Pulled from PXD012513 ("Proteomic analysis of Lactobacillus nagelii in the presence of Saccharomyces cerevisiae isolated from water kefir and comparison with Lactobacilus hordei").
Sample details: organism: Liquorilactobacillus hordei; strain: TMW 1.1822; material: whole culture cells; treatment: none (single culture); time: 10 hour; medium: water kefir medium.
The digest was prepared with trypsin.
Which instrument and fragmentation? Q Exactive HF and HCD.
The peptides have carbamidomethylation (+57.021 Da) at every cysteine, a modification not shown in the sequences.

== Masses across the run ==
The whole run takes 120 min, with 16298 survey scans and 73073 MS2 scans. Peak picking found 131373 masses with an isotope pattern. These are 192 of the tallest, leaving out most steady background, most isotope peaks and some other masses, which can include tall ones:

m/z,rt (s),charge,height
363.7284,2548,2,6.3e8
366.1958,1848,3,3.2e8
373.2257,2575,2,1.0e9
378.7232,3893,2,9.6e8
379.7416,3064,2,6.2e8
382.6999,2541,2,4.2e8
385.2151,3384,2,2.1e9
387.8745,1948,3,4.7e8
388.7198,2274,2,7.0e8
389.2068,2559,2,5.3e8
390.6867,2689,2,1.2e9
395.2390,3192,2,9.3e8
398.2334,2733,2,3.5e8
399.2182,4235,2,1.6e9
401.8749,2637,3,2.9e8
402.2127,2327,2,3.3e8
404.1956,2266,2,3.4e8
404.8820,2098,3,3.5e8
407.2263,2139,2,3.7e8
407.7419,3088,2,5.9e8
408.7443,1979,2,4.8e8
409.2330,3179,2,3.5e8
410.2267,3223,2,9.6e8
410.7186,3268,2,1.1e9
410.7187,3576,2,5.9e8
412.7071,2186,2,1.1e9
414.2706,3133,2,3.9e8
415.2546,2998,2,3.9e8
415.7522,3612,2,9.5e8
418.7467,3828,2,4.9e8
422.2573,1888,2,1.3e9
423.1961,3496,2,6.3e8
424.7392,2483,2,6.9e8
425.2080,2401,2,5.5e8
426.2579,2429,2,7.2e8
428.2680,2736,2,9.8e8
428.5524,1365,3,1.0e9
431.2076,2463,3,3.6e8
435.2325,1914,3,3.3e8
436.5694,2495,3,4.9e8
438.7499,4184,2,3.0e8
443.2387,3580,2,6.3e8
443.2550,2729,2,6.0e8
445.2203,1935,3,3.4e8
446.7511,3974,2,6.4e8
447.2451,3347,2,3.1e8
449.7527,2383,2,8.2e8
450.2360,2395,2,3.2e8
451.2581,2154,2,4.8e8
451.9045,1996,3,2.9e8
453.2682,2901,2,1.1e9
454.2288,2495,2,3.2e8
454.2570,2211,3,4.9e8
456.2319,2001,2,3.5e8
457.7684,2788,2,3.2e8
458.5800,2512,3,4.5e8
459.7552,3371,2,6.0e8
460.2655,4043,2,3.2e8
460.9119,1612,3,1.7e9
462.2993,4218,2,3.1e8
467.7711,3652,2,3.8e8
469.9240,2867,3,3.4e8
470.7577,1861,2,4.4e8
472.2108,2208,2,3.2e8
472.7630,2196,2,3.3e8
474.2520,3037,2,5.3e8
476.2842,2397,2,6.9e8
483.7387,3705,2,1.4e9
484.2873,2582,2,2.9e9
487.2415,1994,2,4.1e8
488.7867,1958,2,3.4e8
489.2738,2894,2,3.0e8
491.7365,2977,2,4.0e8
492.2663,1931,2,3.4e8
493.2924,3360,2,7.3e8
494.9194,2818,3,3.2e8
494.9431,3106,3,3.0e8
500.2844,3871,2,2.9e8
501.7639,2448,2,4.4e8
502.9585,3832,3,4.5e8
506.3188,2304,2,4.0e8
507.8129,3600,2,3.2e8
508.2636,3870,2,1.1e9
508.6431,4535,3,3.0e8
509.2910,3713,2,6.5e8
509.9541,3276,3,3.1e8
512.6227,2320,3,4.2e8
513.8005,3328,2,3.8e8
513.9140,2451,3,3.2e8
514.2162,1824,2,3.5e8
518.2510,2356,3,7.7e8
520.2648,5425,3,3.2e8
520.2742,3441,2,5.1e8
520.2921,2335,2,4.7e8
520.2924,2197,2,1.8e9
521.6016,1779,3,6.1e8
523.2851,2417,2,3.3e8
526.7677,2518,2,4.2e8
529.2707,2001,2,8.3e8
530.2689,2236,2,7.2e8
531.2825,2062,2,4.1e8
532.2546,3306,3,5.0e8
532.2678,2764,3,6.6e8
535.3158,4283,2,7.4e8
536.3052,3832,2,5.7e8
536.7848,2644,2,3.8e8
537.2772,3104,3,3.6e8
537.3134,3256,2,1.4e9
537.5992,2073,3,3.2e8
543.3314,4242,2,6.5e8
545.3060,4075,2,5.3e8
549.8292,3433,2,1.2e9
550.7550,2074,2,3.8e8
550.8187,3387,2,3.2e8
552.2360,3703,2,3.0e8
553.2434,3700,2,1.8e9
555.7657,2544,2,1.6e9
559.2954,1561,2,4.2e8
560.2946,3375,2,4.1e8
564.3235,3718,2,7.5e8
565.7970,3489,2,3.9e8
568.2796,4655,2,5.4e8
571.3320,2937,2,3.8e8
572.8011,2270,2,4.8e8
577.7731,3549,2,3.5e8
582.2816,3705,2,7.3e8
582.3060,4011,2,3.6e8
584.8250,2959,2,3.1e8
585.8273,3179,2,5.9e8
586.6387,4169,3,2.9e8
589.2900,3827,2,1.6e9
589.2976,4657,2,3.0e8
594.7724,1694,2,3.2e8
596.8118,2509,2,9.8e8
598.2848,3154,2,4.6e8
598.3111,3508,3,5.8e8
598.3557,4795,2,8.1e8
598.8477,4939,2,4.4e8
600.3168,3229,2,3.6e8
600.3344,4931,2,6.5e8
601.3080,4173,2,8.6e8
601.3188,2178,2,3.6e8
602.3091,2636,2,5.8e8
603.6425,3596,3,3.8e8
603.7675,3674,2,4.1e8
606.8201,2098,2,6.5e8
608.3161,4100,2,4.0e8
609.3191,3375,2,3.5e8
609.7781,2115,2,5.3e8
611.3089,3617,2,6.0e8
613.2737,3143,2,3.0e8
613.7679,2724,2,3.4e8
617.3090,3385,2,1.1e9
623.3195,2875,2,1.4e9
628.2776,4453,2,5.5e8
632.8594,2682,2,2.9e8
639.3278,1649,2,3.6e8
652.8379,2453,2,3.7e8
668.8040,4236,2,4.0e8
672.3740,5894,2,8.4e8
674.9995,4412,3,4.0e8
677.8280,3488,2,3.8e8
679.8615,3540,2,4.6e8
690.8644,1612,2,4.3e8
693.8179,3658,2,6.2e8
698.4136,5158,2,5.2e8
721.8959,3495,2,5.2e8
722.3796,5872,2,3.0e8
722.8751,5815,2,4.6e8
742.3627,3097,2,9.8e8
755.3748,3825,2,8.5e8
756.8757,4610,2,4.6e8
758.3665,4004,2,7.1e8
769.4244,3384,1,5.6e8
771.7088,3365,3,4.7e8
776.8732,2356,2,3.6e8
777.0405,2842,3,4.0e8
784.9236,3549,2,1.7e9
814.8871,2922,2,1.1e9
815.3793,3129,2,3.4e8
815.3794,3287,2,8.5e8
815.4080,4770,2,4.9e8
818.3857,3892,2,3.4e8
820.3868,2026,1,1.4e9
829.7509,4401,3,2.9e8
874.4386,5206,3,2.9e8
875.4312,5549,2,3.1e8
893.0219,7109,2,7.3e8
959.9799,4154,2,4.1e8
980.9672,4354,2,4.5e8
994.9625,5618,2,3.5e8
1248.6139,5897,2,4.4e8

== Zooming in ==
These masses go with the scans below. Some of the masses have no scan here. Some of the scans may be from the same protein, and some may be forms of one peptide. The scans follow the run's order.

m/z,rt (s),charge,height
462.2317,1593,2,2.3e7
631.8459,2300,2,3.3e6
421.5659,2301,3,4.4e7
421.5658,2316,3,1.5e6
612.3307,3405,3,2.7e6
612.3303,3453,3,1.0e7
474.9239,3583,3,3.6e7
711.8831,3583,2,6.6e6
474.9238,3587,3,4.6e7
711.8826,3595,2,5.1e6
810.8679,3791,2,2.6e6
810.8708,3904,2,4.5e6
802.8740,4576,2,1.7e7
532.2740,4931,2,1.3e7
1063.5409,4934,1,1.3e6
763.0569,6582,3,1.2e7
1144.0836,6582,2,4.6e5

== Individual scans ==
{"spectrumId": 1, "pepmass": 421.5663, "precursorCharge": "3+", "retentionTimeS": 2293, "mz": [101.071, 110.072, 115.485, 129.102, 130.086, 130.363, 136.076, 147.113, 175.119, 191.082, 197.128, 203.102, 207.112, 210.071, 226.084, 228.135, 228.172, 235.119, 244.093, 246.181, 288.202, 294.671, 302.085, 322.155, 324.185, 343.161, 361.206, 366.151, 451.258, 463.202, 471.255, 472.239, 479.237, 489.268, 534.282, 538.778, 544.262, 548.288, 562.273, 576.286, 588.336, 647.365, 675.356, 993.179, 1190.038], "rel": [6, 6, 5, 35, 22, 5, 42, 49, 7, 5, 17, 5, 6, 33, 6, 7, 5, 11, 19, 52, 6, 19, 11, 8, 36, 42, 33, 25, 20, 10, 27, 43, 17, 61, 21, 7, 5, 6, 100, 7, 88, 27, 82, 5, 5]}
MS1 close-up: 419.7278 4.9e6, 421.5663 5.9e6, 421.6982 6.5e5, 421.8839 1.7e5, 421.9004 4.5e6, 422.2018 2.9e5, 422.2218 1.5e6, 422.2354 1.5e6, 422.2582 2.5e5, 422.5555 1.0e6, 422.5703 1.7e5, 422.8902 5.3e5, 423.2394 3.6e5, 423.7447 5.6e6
Annotated peaks: 147.113 y1; 246.181 y2; 361.206 y3; 489.268 y4; 588.336 y5; 294.671 y5++; 197.128 b2; 562.273 b7; 675.356 b8; 129.102 y1-H2O; 130.086 y1-NH3; 228.172 y2-H2O; 471.255 y4-H2O; 472.239 y4-NH3; 544.262 b7-H2O; 534.282 a7; 647.365 a8; 228.135 int. VQ; 235.119 int. PH; 244.093 int. QD; 343.161 int. VQD; 463.202 int. PHGGGG; 101.071 Q immonium; 110.072 H immonium
Possible peptides: {"VPHGGGGIVQDVK": "confident"}

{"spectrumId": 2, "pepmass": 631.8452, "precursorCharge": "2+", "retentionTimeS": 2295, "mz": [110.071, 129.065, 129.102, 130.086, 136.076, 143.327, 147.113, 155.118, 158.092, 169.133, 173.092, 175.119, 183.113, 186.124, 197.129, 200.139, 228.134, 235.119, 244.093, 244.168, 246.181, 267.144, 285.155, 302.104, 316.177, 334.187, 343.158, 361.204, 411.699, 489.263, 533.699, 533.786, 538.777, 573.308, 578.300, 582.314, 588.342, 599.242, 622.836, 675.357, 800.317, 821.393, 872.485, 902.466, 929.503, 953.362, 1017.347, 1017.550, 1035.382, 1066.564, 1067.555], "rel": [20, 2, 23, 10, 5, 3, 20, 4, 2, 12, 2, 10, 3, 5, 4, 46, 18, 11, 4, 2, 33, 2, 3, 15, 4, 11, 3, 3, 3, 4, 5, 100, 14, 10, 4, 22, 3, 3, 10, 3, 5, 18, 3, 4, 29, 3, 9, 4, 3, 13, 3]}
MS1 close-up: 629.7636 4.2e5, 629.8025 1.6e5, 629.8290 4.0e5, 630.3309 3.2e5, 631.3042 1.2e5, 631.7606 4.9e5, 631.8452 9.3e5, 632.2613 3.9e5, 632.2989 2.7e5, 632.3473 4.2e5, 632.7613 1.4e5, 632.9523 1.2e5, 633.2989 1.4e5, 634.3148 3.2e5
The same neutral mass as scan 1, in a different charge state and at about the same time. The peaks in common include that scan's b2, b8, y1, y2, y3, y4 and y5.
Annotated peaks: 147.113 y1; 246.181 y2; 361.204 y3; 489.263 y4; 588.342 y5; 872.485 y9; 929.503 y10; 1066.564 y11; 533.786 y11++; 582.314 y12++; 197.129 b2; 334.187 b3; 675.357 b8; 129.102 y1-H2O; 130.086 y1-NH3; 573.308 y12-H2O++; 316.177 b3-H2O; 169.133 a2; 622.836 prec-H2O++; 200.139 int. VQ-CO; 228.134 int. VQ; 235.119 int. PH; 244.093 int. QD; 285.155 int. GGGI; 110.071 H immonium
Possible peptides: {"VPHGGGGIVQDVK": "confident"}

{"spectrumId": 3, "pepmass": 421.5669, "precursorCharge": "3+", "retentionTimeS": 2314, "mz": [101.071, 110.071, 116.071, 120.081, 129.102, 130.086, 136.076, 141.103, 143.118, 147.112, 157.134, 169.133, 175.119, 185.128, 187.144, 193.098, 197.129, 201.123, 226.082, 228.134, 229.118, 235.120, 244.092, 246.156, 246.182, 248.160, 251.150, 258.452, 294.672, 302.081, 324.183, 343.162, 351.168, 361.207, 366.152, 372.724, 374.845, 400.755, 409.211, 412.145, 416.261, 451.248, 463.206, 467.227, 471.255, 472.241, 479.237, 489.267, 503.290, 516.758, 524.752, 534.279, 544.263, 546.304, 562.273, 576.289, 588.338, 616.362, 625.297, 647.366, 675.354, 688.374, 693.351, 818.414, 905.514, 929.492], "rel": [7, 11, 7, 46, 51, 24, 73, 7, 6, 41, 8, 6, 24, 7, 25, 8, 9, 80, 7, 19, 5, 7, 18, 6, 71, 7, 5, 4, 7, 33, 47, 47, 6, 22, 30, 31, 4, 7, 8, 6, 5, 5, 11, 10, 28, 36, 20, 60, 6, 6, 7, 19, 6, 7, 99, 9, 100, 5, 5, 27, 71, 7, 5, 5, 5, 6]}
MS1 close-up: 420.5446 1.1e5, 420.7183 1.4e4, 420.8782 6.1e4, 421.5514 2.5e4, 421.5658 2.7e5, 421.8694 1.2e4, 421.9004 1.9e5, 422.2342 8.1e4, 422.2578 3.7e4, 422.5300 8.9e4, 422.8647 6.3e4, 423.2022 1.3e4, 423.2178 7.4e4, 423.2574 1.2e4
Same precursor as scan 1 and at about the same time. Shared peaks include that scan's b7, b8, y1, y2, y3, y4, y5 and y5++.
Annotated peaks: 147.112 y1; 246.182 y2; 361.207 y3; 489.267 y4; 588.338 y5; 294.672 y5++; 929.492 y10; 197.129 b2; 562.273 b7; 675.354 b8; 129.102 y1-H2O; 130.086 y1-NH3; 471.255 y4-H2O; 472.241 y4-NH3; 544.263 b7-H2O; 169.133 a2; 534.279 a7; 647.366 a8; 228.134 int. VQ; 235.120 int. PH; 244.092 int. QD; 343.162 int. VQD; 463.206 int. PHGGGG; 101.071 Q immonium; 110.071 H immonium
Possible peptides: {"VPHGGGGIVQDVK": "confident"}

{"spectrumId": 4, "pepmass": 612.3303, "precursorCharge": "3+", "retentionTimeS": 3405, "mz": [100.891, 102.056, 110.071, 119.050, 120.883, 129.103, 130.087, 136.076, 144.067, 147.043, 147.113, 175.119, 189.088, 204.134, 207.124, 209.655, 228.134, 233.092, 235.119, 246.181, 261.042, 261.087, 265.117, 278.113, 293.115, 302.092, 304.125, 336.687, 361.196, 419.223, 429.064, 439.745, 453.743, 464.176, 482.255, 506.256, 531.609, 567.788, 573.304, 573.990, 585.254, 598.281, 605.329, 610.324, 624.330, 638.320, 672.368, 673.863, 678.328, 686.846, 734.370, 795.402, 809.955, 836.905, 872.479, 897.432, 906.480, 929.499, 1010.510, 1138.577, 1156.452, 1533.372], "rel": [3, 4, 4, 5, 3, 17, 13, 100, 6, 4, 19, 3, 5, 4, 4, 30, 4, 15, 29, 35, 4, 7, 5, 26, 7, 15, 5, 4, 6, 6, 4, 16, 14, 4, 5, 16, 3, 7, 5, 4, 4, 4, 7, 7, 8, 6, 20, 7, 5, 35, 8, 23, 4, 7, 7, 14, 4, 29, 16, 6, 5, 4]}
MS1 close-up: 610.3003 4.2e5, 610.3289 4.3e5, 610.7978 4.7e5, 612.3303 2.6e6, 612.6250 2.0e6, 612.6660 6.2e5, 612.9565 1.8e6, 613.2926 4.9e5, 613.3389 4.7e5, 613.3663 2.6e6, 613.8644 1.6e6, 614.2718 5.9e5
Against scan 3, the neutral mass is about 572.29 Da heavier. Shared peaks include scan 3's y1, y2 and y10.
Annotated peaks: 147.113 y1; 246.181 y2; 872.479 y9; 929.499 y10; 809.955 y16++; 573.990 y17+++; 573.304 b5; 672.368 b6; 336.687 b6++; 906.480 b8; 453.743 b8++; 482.255 b9++; 567.788 b12++; 624.330 b13++; 673.863 b14++; 795.402 b16++; 129.103 y1-H2O; 130.087 y1-NH3; 189.088 a2; 228.134 int. GGI; 110.071 H immonium
Possible peptides: {"DTSLRVPHGGGGIVQDVK": "confident"}
Apparently also in the isolation window: YNADPHQLYEVSGSAGK, 3+, precursor 612.62. Ions: 204.134 y2; 278.113 b2; 419.223 y5; 464.176 b4; 506.256 y6; 605.329 y7; 734.370 y8; 897.432 y9; 1010.510 y10; 1138.577 y11

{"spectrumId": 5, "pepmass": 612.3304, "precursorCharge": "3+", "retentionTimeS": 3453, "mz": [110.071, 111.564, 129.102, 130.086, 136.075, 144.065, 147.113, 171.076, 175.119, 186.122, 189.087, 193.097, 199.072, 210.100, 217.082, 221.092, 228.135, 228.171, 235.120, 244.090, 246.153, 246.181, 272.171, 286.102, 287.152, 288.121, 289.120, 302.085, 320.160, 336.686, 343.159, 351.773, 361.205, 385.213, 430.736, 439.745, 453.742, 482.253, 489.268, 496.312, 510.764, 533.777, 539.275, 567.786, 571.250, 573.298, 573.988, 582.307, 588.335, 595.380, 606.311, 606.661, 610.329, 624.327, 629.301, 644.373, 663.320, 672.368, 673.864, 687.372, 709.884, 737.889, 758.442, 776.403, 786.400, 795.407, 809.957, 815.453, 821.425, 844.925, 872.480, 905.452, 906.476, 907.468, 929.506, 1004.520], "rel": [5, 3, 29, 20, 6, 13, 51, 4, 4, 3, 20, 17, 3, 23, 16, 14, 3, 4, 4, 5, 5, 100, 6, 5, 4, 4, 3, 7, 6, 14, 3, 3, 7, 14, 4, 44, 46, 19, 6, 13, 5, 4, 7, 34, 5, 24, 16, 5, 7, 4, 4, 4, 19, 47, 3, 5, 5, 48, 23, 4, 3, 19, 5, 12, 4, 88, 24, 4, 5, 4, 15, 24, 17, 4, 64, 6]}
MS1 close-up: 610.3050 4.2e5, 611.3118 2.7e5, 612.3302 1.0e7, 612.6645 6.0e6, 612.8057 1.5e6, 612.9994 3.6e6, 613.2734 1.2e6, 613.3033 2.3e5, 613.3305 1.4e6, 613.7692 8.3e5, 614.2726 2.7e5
Same precursor as scan 4. Recurring here: that scan's b14++, b16++, y1, y2, y9, y10, y16++ and y17+++.
Annotated peaks: 147.113 y1; 246.181 y2; 361.205 y3; 489.268 y4; 588.335 y5; 758.442 y7; 815.453 y8; 872.480 y9; 929.506 y10; 533.777 y11++; 582.307 y12++; 809.957 y16++; 573.988 y17+++; 217.082 b2; 573.298 b5; 287.152 b5++; 672.368 b6; 336.686 b6++; 385.213 b7++; 906.476 b8; 453.742 b8++; 482.253 b9++; 510.764 b10++; 539.275 b11++; 567.786 b12++; 624.327 b13++; 673.864 b14++; 737.889 b15++; 795.407 b16++; 129.102 y1-H2O; 130.086 y1-NH3; 228.171 y2-H2O; 199.072 b2-H2O; 286.102 b3-H2O; 786.400 b16-H2O++; 189.087 a2; 644.373 a6; 606.661 prec-NH3+++; 228.135 int. VQ; 235.120 int. PH; 244.090 int. QD; 343.159 int. VQD; 110.071 H immonium
Possible peptides: {"DTSLRVPHGGGGIVQDVK": "confident"}
Apparently also in the isolation window: GYVEINNYPR, 2+, precursor 612.80. Ions: 175.119 y1; 221.092 b2; 272.171 y2; 320.160 b3; 663.320 y5; 776.403 y6; 1004.520 y8

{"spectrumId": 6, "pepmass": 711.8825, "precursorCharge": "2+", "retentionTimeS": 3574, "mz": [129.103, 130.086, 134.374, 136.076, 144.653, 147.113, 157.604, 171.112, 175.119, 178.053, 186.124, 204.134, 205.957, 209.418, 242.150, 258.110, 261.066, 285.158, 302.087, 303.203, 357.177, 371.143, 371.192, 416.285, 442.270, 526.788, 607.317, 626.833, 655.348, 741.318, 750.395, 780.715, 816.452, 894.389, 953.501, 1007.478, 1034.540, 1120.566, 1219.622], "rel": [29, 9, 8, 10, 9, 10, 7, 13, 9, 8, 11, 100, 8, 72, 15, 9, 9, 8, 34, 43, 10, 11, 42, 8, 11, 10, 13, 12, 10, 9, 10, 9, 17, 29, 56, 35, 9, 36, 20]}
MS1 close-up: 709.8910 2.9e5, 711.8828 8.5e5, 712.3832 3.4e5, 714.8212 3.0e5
Annotated peaks: 147.113 y1; 204.134 y2; 303.203 y3; 416.285 y4; 816.452 y8; 953.501 y9; 526.788 y10++; 626.833 y12++; 655.348 y13++; 171.112 b2; 242.150 b3; 371.192 b4; 607.317 b6; 894.389 b9; 1007.478 b10; 1120.566 b11; 1219.622 b12; 129.103 y1-H2O; 130.086 y1-NH3; 186.124 y2-H2O; 258.110 int. GAE; 357.177 int. GAEV
Possible peptides: {"IGAEVHDGDILVGK": "confident"}

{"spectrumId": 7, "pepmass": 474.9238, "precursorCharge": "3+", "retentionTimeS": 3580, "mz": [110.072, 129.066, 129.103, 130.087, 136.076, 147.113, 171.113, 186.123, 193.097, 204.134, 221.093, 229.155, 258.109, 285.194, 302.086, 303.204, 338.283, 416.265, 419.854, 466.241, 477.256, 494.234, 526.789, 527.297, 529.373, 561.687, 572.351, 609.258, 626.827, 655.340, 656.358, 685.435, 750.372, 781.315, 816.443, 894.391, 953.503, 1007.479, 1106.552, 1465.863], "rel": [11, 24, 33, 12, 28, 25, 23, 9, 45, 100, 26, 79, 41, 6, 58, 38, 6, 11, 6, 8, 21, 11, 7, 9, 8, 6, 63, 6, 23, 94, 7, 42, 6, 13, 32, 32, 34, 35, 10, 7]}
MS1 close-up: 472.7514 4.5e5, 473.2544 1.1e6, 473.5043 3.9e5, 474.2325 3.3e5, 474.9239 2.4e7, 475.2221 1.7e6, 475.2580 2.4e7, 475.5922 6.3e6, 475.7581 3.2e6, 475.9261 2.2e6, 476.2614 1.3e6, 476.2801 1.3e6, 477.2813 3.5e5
The same neutral mass as scan 6, in a different charge state and at about the same time. Recurring here: scan 6's y1, y2, y3, y8, y9, y10++, y12++ and y13++.
Annotated peaks: 147.113 y1; 204.134 y2; 303.204 y3; 529.373 y5; 816.443 y8; 953.503 y9; 477.256 y9++; 526.789 y10++; 626.827 y12++; 655.340 y13++; 171.113 b2; 894.391 b9; 1007.479 b10; 129.103 y1-H2O; 130.087 y1-NH3; 186.123 y2-H2O; 285.194 y3-H2O; 129.066 int. GA; 258.109 int. GAE; 110.072 H immonium
Possible peptides: {"IGAEVHDGDILVGK": "confident"}

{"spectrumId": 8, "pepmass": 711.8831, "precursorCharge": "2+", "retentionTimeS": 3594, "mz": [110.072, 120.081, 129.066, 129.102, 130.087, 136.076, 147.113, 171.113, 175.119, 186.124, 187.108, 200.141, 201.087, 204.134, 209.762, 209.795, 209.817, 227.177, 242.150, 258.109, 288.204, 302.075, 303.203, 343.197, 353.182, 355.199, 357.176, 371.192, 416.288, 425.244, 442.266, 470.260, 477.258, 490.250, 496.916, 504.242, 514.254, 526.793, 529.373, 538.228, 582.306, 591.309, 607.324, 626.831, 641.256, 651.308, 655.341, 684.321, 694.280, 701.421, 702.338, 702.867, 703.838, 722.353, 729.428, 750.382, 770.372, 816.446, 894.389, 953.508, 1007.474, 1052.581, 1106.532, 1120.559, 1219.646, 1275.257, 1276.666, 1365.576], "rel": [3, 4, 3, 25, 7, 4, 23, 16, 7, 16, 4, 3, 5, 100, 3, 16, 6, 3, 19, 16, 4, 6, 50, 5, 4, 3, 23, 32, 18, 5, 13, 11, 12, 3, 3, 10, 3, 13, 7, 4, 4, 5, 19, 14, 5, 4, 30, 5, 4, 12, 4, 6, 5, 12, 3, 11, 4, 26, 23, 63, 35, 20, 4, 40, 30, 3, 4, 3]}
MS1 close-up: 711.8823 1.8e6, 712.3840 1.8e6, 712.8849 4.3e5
The same precursor as scan 6 and at about the same time. The peaks in common include that scan's y2, y3, y4, y8, y9, y10++, y12++ and y13++.
Annotated peaks: 147.113 y1; 204.134 y2; 303.203 y3; 416.288 y4; 529.373 y5; 701.421 y7; 816.446 y8; 953.508 y9; 477.258 y9++; 1052.581 y10; 526.793 y10++; 591.309 y11++; 626.831 y12++; 655.341 y13++; 171.113 b2; 242.150 b3; 371.192 b4; 470.260 b5; 607.324 b6; 722.353 b7; 894.389 b9; 1007.474 b10; 504.242 b10++; 1120.559 b11; 1219.646 b12; 1276.666 b13; 129.102 y1-H2O; 130.087 y1-NH3; 186.124 y2-H2O; 187.108 y2-NH3; 582.306 y11-H2O++; 353.182 b4-H2O; 343.197 a4; 442.266 a5; 702.867 prec-H2O++; 129.066 int. GA; 201.087 int. AE; 227.177 int. IL; 258.109 int. GAE; 357.176 int. GAEV; 110.072 H immonium
Possible peptides: {"IGAEVHDGDILVGK": "confident"}

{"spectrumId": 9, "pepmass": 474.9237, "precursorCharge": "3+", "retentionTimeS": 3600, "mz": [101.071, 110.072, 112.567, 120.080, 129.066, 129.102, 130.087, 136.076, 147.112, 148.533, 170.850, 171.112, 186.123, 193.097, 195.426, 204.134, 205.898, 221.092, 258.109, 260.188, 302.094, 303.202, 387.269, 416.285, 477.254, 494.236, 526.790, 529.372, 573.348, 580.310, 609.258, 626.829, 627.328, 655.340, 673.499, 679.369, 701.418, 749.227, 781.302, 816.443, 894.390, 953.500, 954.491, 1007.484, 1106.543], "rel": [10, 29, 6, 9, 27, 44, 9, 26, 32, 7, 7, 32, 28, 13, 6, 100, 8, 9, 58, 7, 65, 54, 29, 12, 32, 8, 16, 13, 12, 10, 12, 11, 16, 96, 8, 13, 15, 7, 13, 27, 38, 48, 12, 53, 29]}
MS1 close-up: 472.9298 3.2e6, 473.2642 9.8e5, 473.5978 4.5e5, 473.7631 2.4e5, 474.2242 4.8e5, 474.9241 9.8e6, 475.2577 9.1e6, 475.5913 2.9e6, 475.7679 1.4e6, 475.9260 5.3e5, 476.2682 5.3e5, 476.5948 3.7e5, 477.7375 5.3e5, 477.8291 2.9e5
The same precursor as scan 7 and at about the same time. Recurring here: scan 7's y3, y5, y8, y9, y9++, y10++, y12++ and y13++.
Annotated peaks: 147.112 y1; 204.134 y2; 303.202 y3; 416.285 y4; 529.372 y5; 701.418 y7; 816.443 y8; 953.500 y9; 477.254 y9++; 526.790 y10++; 626.829 y12++; 655.340 y13++; 171.112 b2; 894.390 b9; 1007.484 b10; 129.102 y1-H2O; 130.087 y1-NH3; 186.123 y2-H2O; 101.071 int. GA-CO; 129.066 int. GA; 258.109 int. GAE; 110.072 H immonium; 627.328 y12++ M+1
Possible peptides: {"IGAEVHDGDILVGK": "confident"}

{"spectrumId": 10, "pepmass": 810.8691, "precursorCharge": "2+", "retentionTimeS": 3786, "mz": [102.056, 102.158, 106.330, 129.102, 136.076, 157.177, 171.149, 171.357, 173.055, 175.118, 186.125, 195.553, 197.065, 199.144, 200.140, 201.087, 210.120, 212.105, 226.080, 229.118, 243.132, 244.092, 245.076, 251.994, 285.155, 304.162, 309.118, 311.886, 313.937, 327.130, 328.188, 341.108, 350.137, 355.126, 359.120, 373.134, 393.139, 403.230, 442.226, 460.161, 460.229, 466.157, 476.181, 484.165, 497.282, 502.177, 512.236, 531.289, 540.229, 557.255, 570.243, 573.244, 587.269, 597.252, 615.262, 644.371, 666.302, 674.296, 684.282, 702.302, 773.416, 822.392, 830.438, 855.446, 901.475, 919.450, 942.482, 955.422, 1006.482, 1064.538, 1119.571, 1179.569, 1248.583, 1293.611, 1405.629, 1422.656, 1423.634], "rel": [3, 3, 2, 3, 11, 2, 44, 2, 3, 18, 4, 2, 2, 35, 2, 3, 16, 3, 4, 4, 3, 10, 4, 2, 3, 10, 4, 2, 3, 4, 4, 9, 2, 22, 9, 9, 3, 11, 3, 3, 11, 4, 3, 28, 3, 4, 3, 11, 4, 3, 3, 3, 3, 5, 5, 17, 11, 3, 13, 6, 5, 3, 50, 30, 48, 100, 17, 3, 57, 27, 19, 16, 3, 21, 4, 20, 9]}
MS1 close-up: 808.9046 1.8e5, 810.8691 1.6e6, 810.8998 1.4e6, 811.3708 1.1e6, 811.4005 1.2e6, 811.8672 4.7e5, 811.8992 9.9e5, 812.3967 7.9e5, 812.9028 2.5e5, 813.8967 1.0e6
Annotated peaks: 175.118 y1; 666.302 y5; 822.392 y7; 919.450 y8; 460.229 y8++; 1006.482 y9; 1119.571 y10; 1248.583 y11; 201.087 b2; 373.134 b4; 502.177 b5; 615.262 b6; 702.302 b7; 955.422 b10; 855.446 y8-CH4SO; 942.482 y9-CH4SO; 355.126 b4-H2O; 484.165 b5-H2O; 597.252 b6-H2O; 684.282 b7-H2O; 102.056 a1; 587.269 a6; 674.296 a7; 244.092 int. AGD
Possible peptides: {"EAGDELSPGVNM[Oxidation]MVR": "likely", "EAGDELSPGVNMM[Oxidation]VR": "unlikely"}
The peaks do not settle the modification site.

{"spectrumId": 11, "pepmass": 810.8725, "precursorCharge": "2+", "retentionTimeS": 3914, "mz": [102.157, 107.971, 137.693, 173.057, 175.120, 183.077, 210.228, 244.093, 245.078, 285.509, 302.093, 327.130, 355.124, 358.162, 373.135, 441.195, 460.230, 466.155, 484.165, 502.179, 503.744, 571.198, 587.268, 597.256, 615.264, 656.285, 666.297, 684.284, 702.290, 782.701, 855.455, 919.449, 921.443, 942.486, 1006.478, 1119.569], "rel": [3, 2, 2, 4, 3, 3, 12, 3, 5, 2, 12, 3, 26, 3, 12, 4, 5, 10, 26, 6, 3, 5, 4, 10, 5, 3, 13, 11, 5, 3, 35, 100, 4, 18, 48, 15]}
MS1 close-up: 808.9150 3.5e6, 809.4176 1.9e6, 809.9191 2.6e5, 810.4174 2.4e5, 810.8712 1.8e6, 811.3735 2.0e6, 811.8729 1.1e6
Annotated peaks: 175.120 y1; 666.297 y5; 919.449 y8; 460.230 y8++; 1006.478 y9; 503.744 y9++; 1119.569 y10; 373.135 b4; 502.179 b5; 615.264 b6; 702.290 b7; 855.455 y8-CH4SO; 942.486 y9-CH4SO; 183.077 b2-H2O; 355.124 b4-H2O; 484.165 b5-H2O; 597.256 b6-H2O; 684.284 b7-H2O; 587.268 a6; 173.057 int. GD; 244.093 int. AGD; 245.078 int. DE; 358.162 int. DEL
Possible peptides: {"EAGDELSPGVNMM[Oxidation]VR": "possible", "EAGDELSPGVNM[Oxidation]MVR": "unlikely"}
The peaks do not settle the modification site.

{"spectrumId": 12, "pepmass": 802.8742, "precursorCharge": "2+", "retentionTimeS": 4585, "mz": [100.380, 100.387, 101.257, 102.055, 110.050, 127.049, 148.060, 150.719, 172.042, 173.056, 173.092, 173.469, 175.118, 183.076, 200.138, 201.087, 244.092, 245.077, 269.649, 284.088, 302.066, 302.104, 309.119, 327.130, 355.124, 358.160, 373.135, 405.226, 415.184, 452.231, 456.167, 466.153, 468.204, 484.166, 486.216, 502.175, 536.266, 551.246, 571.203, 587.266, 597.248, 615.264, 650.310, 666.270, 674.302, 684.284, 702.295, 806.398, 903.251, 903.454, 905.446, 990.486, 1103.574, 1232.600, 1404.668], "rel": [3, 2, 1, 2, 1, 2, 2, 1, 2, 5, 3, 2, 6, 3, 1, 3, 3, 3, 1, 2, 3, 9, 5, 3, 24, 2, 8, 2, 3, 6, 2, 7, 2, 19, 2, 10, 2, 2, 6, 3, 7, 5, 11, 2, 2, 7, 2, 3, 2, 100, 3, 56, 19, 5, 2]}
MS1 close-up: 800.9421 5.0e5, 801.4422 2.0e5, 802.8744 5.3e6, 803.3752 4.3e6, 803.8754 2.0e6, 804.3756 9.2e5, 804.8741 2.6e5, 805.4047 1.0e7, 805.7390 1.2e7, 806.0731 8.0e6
Annotated peaks: 175.118 y1; 405.226 y3; 536.266 y4; 650.310 y5; 806.398 y7; 903.454 y8; 452.231 y8++; 990.486 y9; 1103.574 y10; 1232.600 y11; 1404.668 y13; 201.087 b2; 373.135 b4; 502.175 b5; 615.264 b6; 702.295 b7; 183.076 b2-H2O; 355.124 b4-H2O; 484.166 b5-H2O; 597.248 b6-H2O; 684.284 b7-H2O; 102.055 a1; 173.092 a2; 587.266 a6; 674.302 a7; 173.056 int. GD; 244.092 int. AGD; 245.077 int. DE; 358.160 int. DEL; 415.184 int. GDEL
Possible peptides: {"EAGDELSPGVNMMVR": "confident"}

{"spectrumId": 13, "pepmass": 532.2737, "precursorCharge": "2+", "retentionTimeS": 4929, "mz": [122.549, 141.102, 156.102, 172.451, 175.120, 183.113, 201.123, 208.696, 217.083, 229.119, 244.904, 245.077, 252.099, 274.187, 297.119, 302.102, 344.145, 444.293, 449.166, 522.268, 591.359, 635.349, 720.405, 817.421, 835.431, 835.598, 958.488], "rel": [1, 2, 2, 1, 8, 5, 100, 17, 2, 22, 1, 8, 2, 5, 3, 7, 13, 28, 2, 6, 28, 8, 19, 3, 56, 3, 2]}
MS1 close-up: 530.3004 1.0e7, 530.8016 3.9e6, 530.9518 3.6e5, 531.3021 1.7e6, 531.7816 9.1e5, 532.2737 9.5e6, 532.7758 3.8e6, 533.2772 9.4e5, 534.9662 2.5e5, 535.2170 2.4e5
Annotated peaks: 175.120 y1; 274.187 y2; 444.293 y4; 591.359 y5; 720.405 y6; 835.431 y7; 229.119 b2; 344.145 b3; 817.421 y7-H2O; 201.123 a2; 217.083 int. DE-CO; 245.077 int. DE; 449.166 int. DEFG
Possible peptides: {"DLDEFGIVR": "confident"}

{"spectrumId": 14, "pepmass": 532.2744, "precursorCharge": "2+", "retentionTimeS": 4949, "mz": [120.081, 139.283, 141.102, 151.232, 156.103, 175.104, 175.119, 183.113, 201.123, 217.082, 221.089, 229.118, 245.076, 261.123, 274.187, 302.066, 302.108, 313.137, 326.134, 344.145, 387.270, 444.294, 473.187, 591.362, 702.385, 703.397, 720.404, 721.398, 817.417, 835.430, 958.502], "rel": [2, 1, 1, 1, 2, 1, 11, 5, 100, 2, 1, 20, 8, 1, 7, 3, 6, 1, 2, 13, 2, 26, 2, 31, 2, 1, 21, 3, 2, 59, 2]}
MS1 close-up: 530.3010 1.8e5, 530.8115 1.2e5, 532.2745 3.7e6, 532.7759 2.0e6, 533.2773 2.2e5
Same precursor as scan 13 and at about the same time. Recurring here: scan 13's b2, b3, y1, y2, y4, y5, y6 and y7.
Annotated peaks: 175.119 y1; 274.187 y2; 387.270 y3; 444.294 y4; 591.362 y5; 720.404 y6; 835.430 y7; 229.118 b2; 344.145 b3; 473.187 b4; 817.417 y7-H2O; 326.134 b3-H2O; 201.123 a2; 217.082 int. DE-CO; 245.076 int. DE; 120.081 F immonium
Possible peptides: {"DLDEFGIVR": "confident"}

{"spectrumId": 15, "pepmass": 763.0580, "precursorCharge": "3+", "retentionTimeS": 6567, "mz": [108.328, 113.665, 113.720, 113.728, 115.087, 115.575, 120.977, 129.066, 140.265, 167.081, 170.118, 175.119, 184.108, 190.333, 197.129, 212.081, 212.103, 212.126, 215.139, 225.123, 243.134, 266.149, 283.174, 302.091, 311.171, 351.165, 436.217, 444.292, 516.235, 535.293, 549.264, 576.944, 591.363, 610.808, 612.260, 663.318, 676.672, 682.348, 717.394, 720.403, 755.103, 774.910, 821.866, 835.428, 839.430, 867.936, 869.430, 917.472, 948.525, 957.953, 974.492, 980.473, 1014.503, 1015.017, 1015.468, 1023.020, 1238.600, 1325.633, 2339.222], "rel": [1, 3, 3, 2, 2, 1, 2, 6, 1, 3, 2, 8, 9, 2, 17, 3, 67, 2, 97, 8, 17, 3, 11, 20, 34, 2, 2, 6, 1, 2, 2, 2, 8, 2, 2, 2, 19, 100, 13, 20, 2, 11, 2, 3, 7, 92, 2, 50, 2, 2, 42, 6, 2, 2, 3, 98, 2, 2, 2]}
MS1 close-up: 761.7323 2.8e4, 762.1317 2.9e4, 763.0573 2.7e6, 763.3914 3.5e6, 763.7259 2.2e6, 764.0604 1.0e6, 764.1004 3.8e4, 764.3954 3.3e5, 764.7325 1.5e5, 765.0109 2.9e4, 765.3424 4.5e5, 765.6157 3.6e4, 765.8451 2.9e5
Compared with scan 14, the neutral mass is about 1223.62 Da heavier. The peaks in common include scan 14's y1, y4, y5, y6 and y7.
Annotated peaks: 175.119 y1; 444.292 y4; 591.363 y5; 720.403 y6; 835.428 y7; 948.525 y8; 717.394 y12++; 774.910 y13++; 839.430 y14++; 867.936 y15++; 917.472 y16++; 974.492 y17++; 1023.020 y18++; 682.348 y18+++; 243.134 b2; 1014.503 y18-NH3++; 225.123 b2-H2O; 436.217 b4-H2O; 535.293 b5-H2O; 215.139 a2; 184.108 int. PN-CO; 212.103 int. PN; 311.171 int. PNV; 612.260 int. PNVGED
Possible peptides: {"EIPNVGEDTLRDLDEFGIVR": "confident"}

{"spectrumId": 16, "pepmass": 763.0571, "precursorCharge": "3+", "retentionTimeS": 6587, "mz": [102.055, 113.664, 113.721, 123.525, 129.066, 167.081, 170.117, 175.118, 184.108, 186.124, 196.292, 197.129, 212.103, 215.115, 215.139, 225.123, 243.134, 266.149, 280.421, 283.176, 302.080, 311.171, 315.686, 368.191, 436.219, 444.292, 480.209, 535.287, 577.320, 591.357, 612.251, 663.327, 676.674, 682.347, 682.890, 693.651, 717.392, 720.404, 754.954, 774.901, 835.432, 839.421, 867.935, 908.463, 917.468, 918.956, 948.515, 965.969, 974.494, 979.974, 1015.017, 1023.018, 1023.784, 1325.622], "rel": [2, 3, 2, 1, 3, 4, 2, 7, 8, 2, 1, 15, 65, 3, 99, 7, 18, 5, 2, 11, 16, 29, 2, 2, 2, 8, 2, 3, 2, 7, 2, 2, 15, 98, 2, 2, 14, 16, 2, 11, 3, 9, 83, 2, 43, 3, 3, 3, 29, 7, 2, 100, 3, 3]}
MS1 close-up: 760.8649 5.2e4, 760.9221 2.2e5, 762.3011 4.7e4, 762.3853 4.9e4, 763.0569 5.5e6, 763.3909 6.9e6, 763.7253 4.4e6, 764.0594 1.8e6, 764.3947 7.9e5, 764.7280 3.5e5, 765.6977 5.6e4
Same precursor as scan 15 and at about the same time. The peaks in common include that scan's y12++, y13++, y14++, y15++, y16++, y17++, y18++ and y18+++.
Annotated peaks: 175.118 y1; 444.292 y4; 591.357 y5; 720.404 y6; 835.432 y7; 948.515 y8; 717.392 y12++; 774.901 y13++; 839.421 y14++; 867.935 y15++; 917.468 y16++; 974.494 y17++; 1023.018 y18++; 682.347 y18+++; 243.134 b2; 908.463 y16-H2O++; 965.969 y17-NH3++; 225.123 b2-H2O; 436.219 b4-H2O; 535.287 b5-H2O; 102.055 a1; 215.139 a2; 184.108 int. PN-CO; 212.103 int. PN; 311.171 int. PNV; 368.191 int. PNVG
Possible peptides: {"EIPNVGEDTLRDLDEFGIVR": "confident"}

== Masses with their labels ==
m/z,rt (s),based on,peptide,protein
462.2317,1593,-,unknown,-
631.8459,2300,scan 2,VPHGGGGIVQDVK,rpoB
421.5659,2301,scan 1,VPHGGGGIVQDVK,rpoB
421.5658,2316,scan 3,VPHGGGGIVQDVK,rpoB
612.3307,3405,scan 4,DTSLRVPHGGGGIVQDVK,rpoB
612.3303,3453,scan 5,DTSLRVPHGGGGIVQDVK,rpoB
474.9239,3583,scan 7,IGAEVHDGDILVGK,rpoB
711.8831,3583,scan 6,IGAEVHDGDILVGK,rpoB
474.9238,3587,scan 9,IGAEVHDGDILVGK,rpoB
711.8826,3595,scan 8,IGAEVHDGDILVGK,rpoB
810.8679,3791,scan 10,EAGDELSPGVNM[Oxidation]MVR (site uncertain),rpoB
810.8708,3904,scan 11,EAGDELSPGVNMM[Oxidation]VR (site uncertain),rpoB
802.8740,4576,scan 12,EAGDELSPGVNMMVR,rpoB
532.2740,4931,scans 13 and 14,DLDEFGIVR,rpoB
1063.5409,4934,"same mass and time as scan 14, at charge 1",DLDEFGIVR,rpoB
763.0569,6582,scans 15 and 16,EIPNVGEDTLRDLDEFGIVR,rpoB
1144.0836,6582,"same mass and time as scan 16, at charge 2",EIPNVGEDTLRDLDEFGIVR,rpoB

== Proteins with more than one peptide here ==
- Scans 1, 2, 3, 4, 5, 6, 7, 8, 9, 10, 11, 12, 13, 14, 15 and 16: 6 peptides of DNA-directed RNA polymerase subunit beta (rpoB, A0A3Q8CXX9, Liquorilactobacillus hordei). These scans cover residues 809-842, 871-888 and 893-907 of its 1195 residues.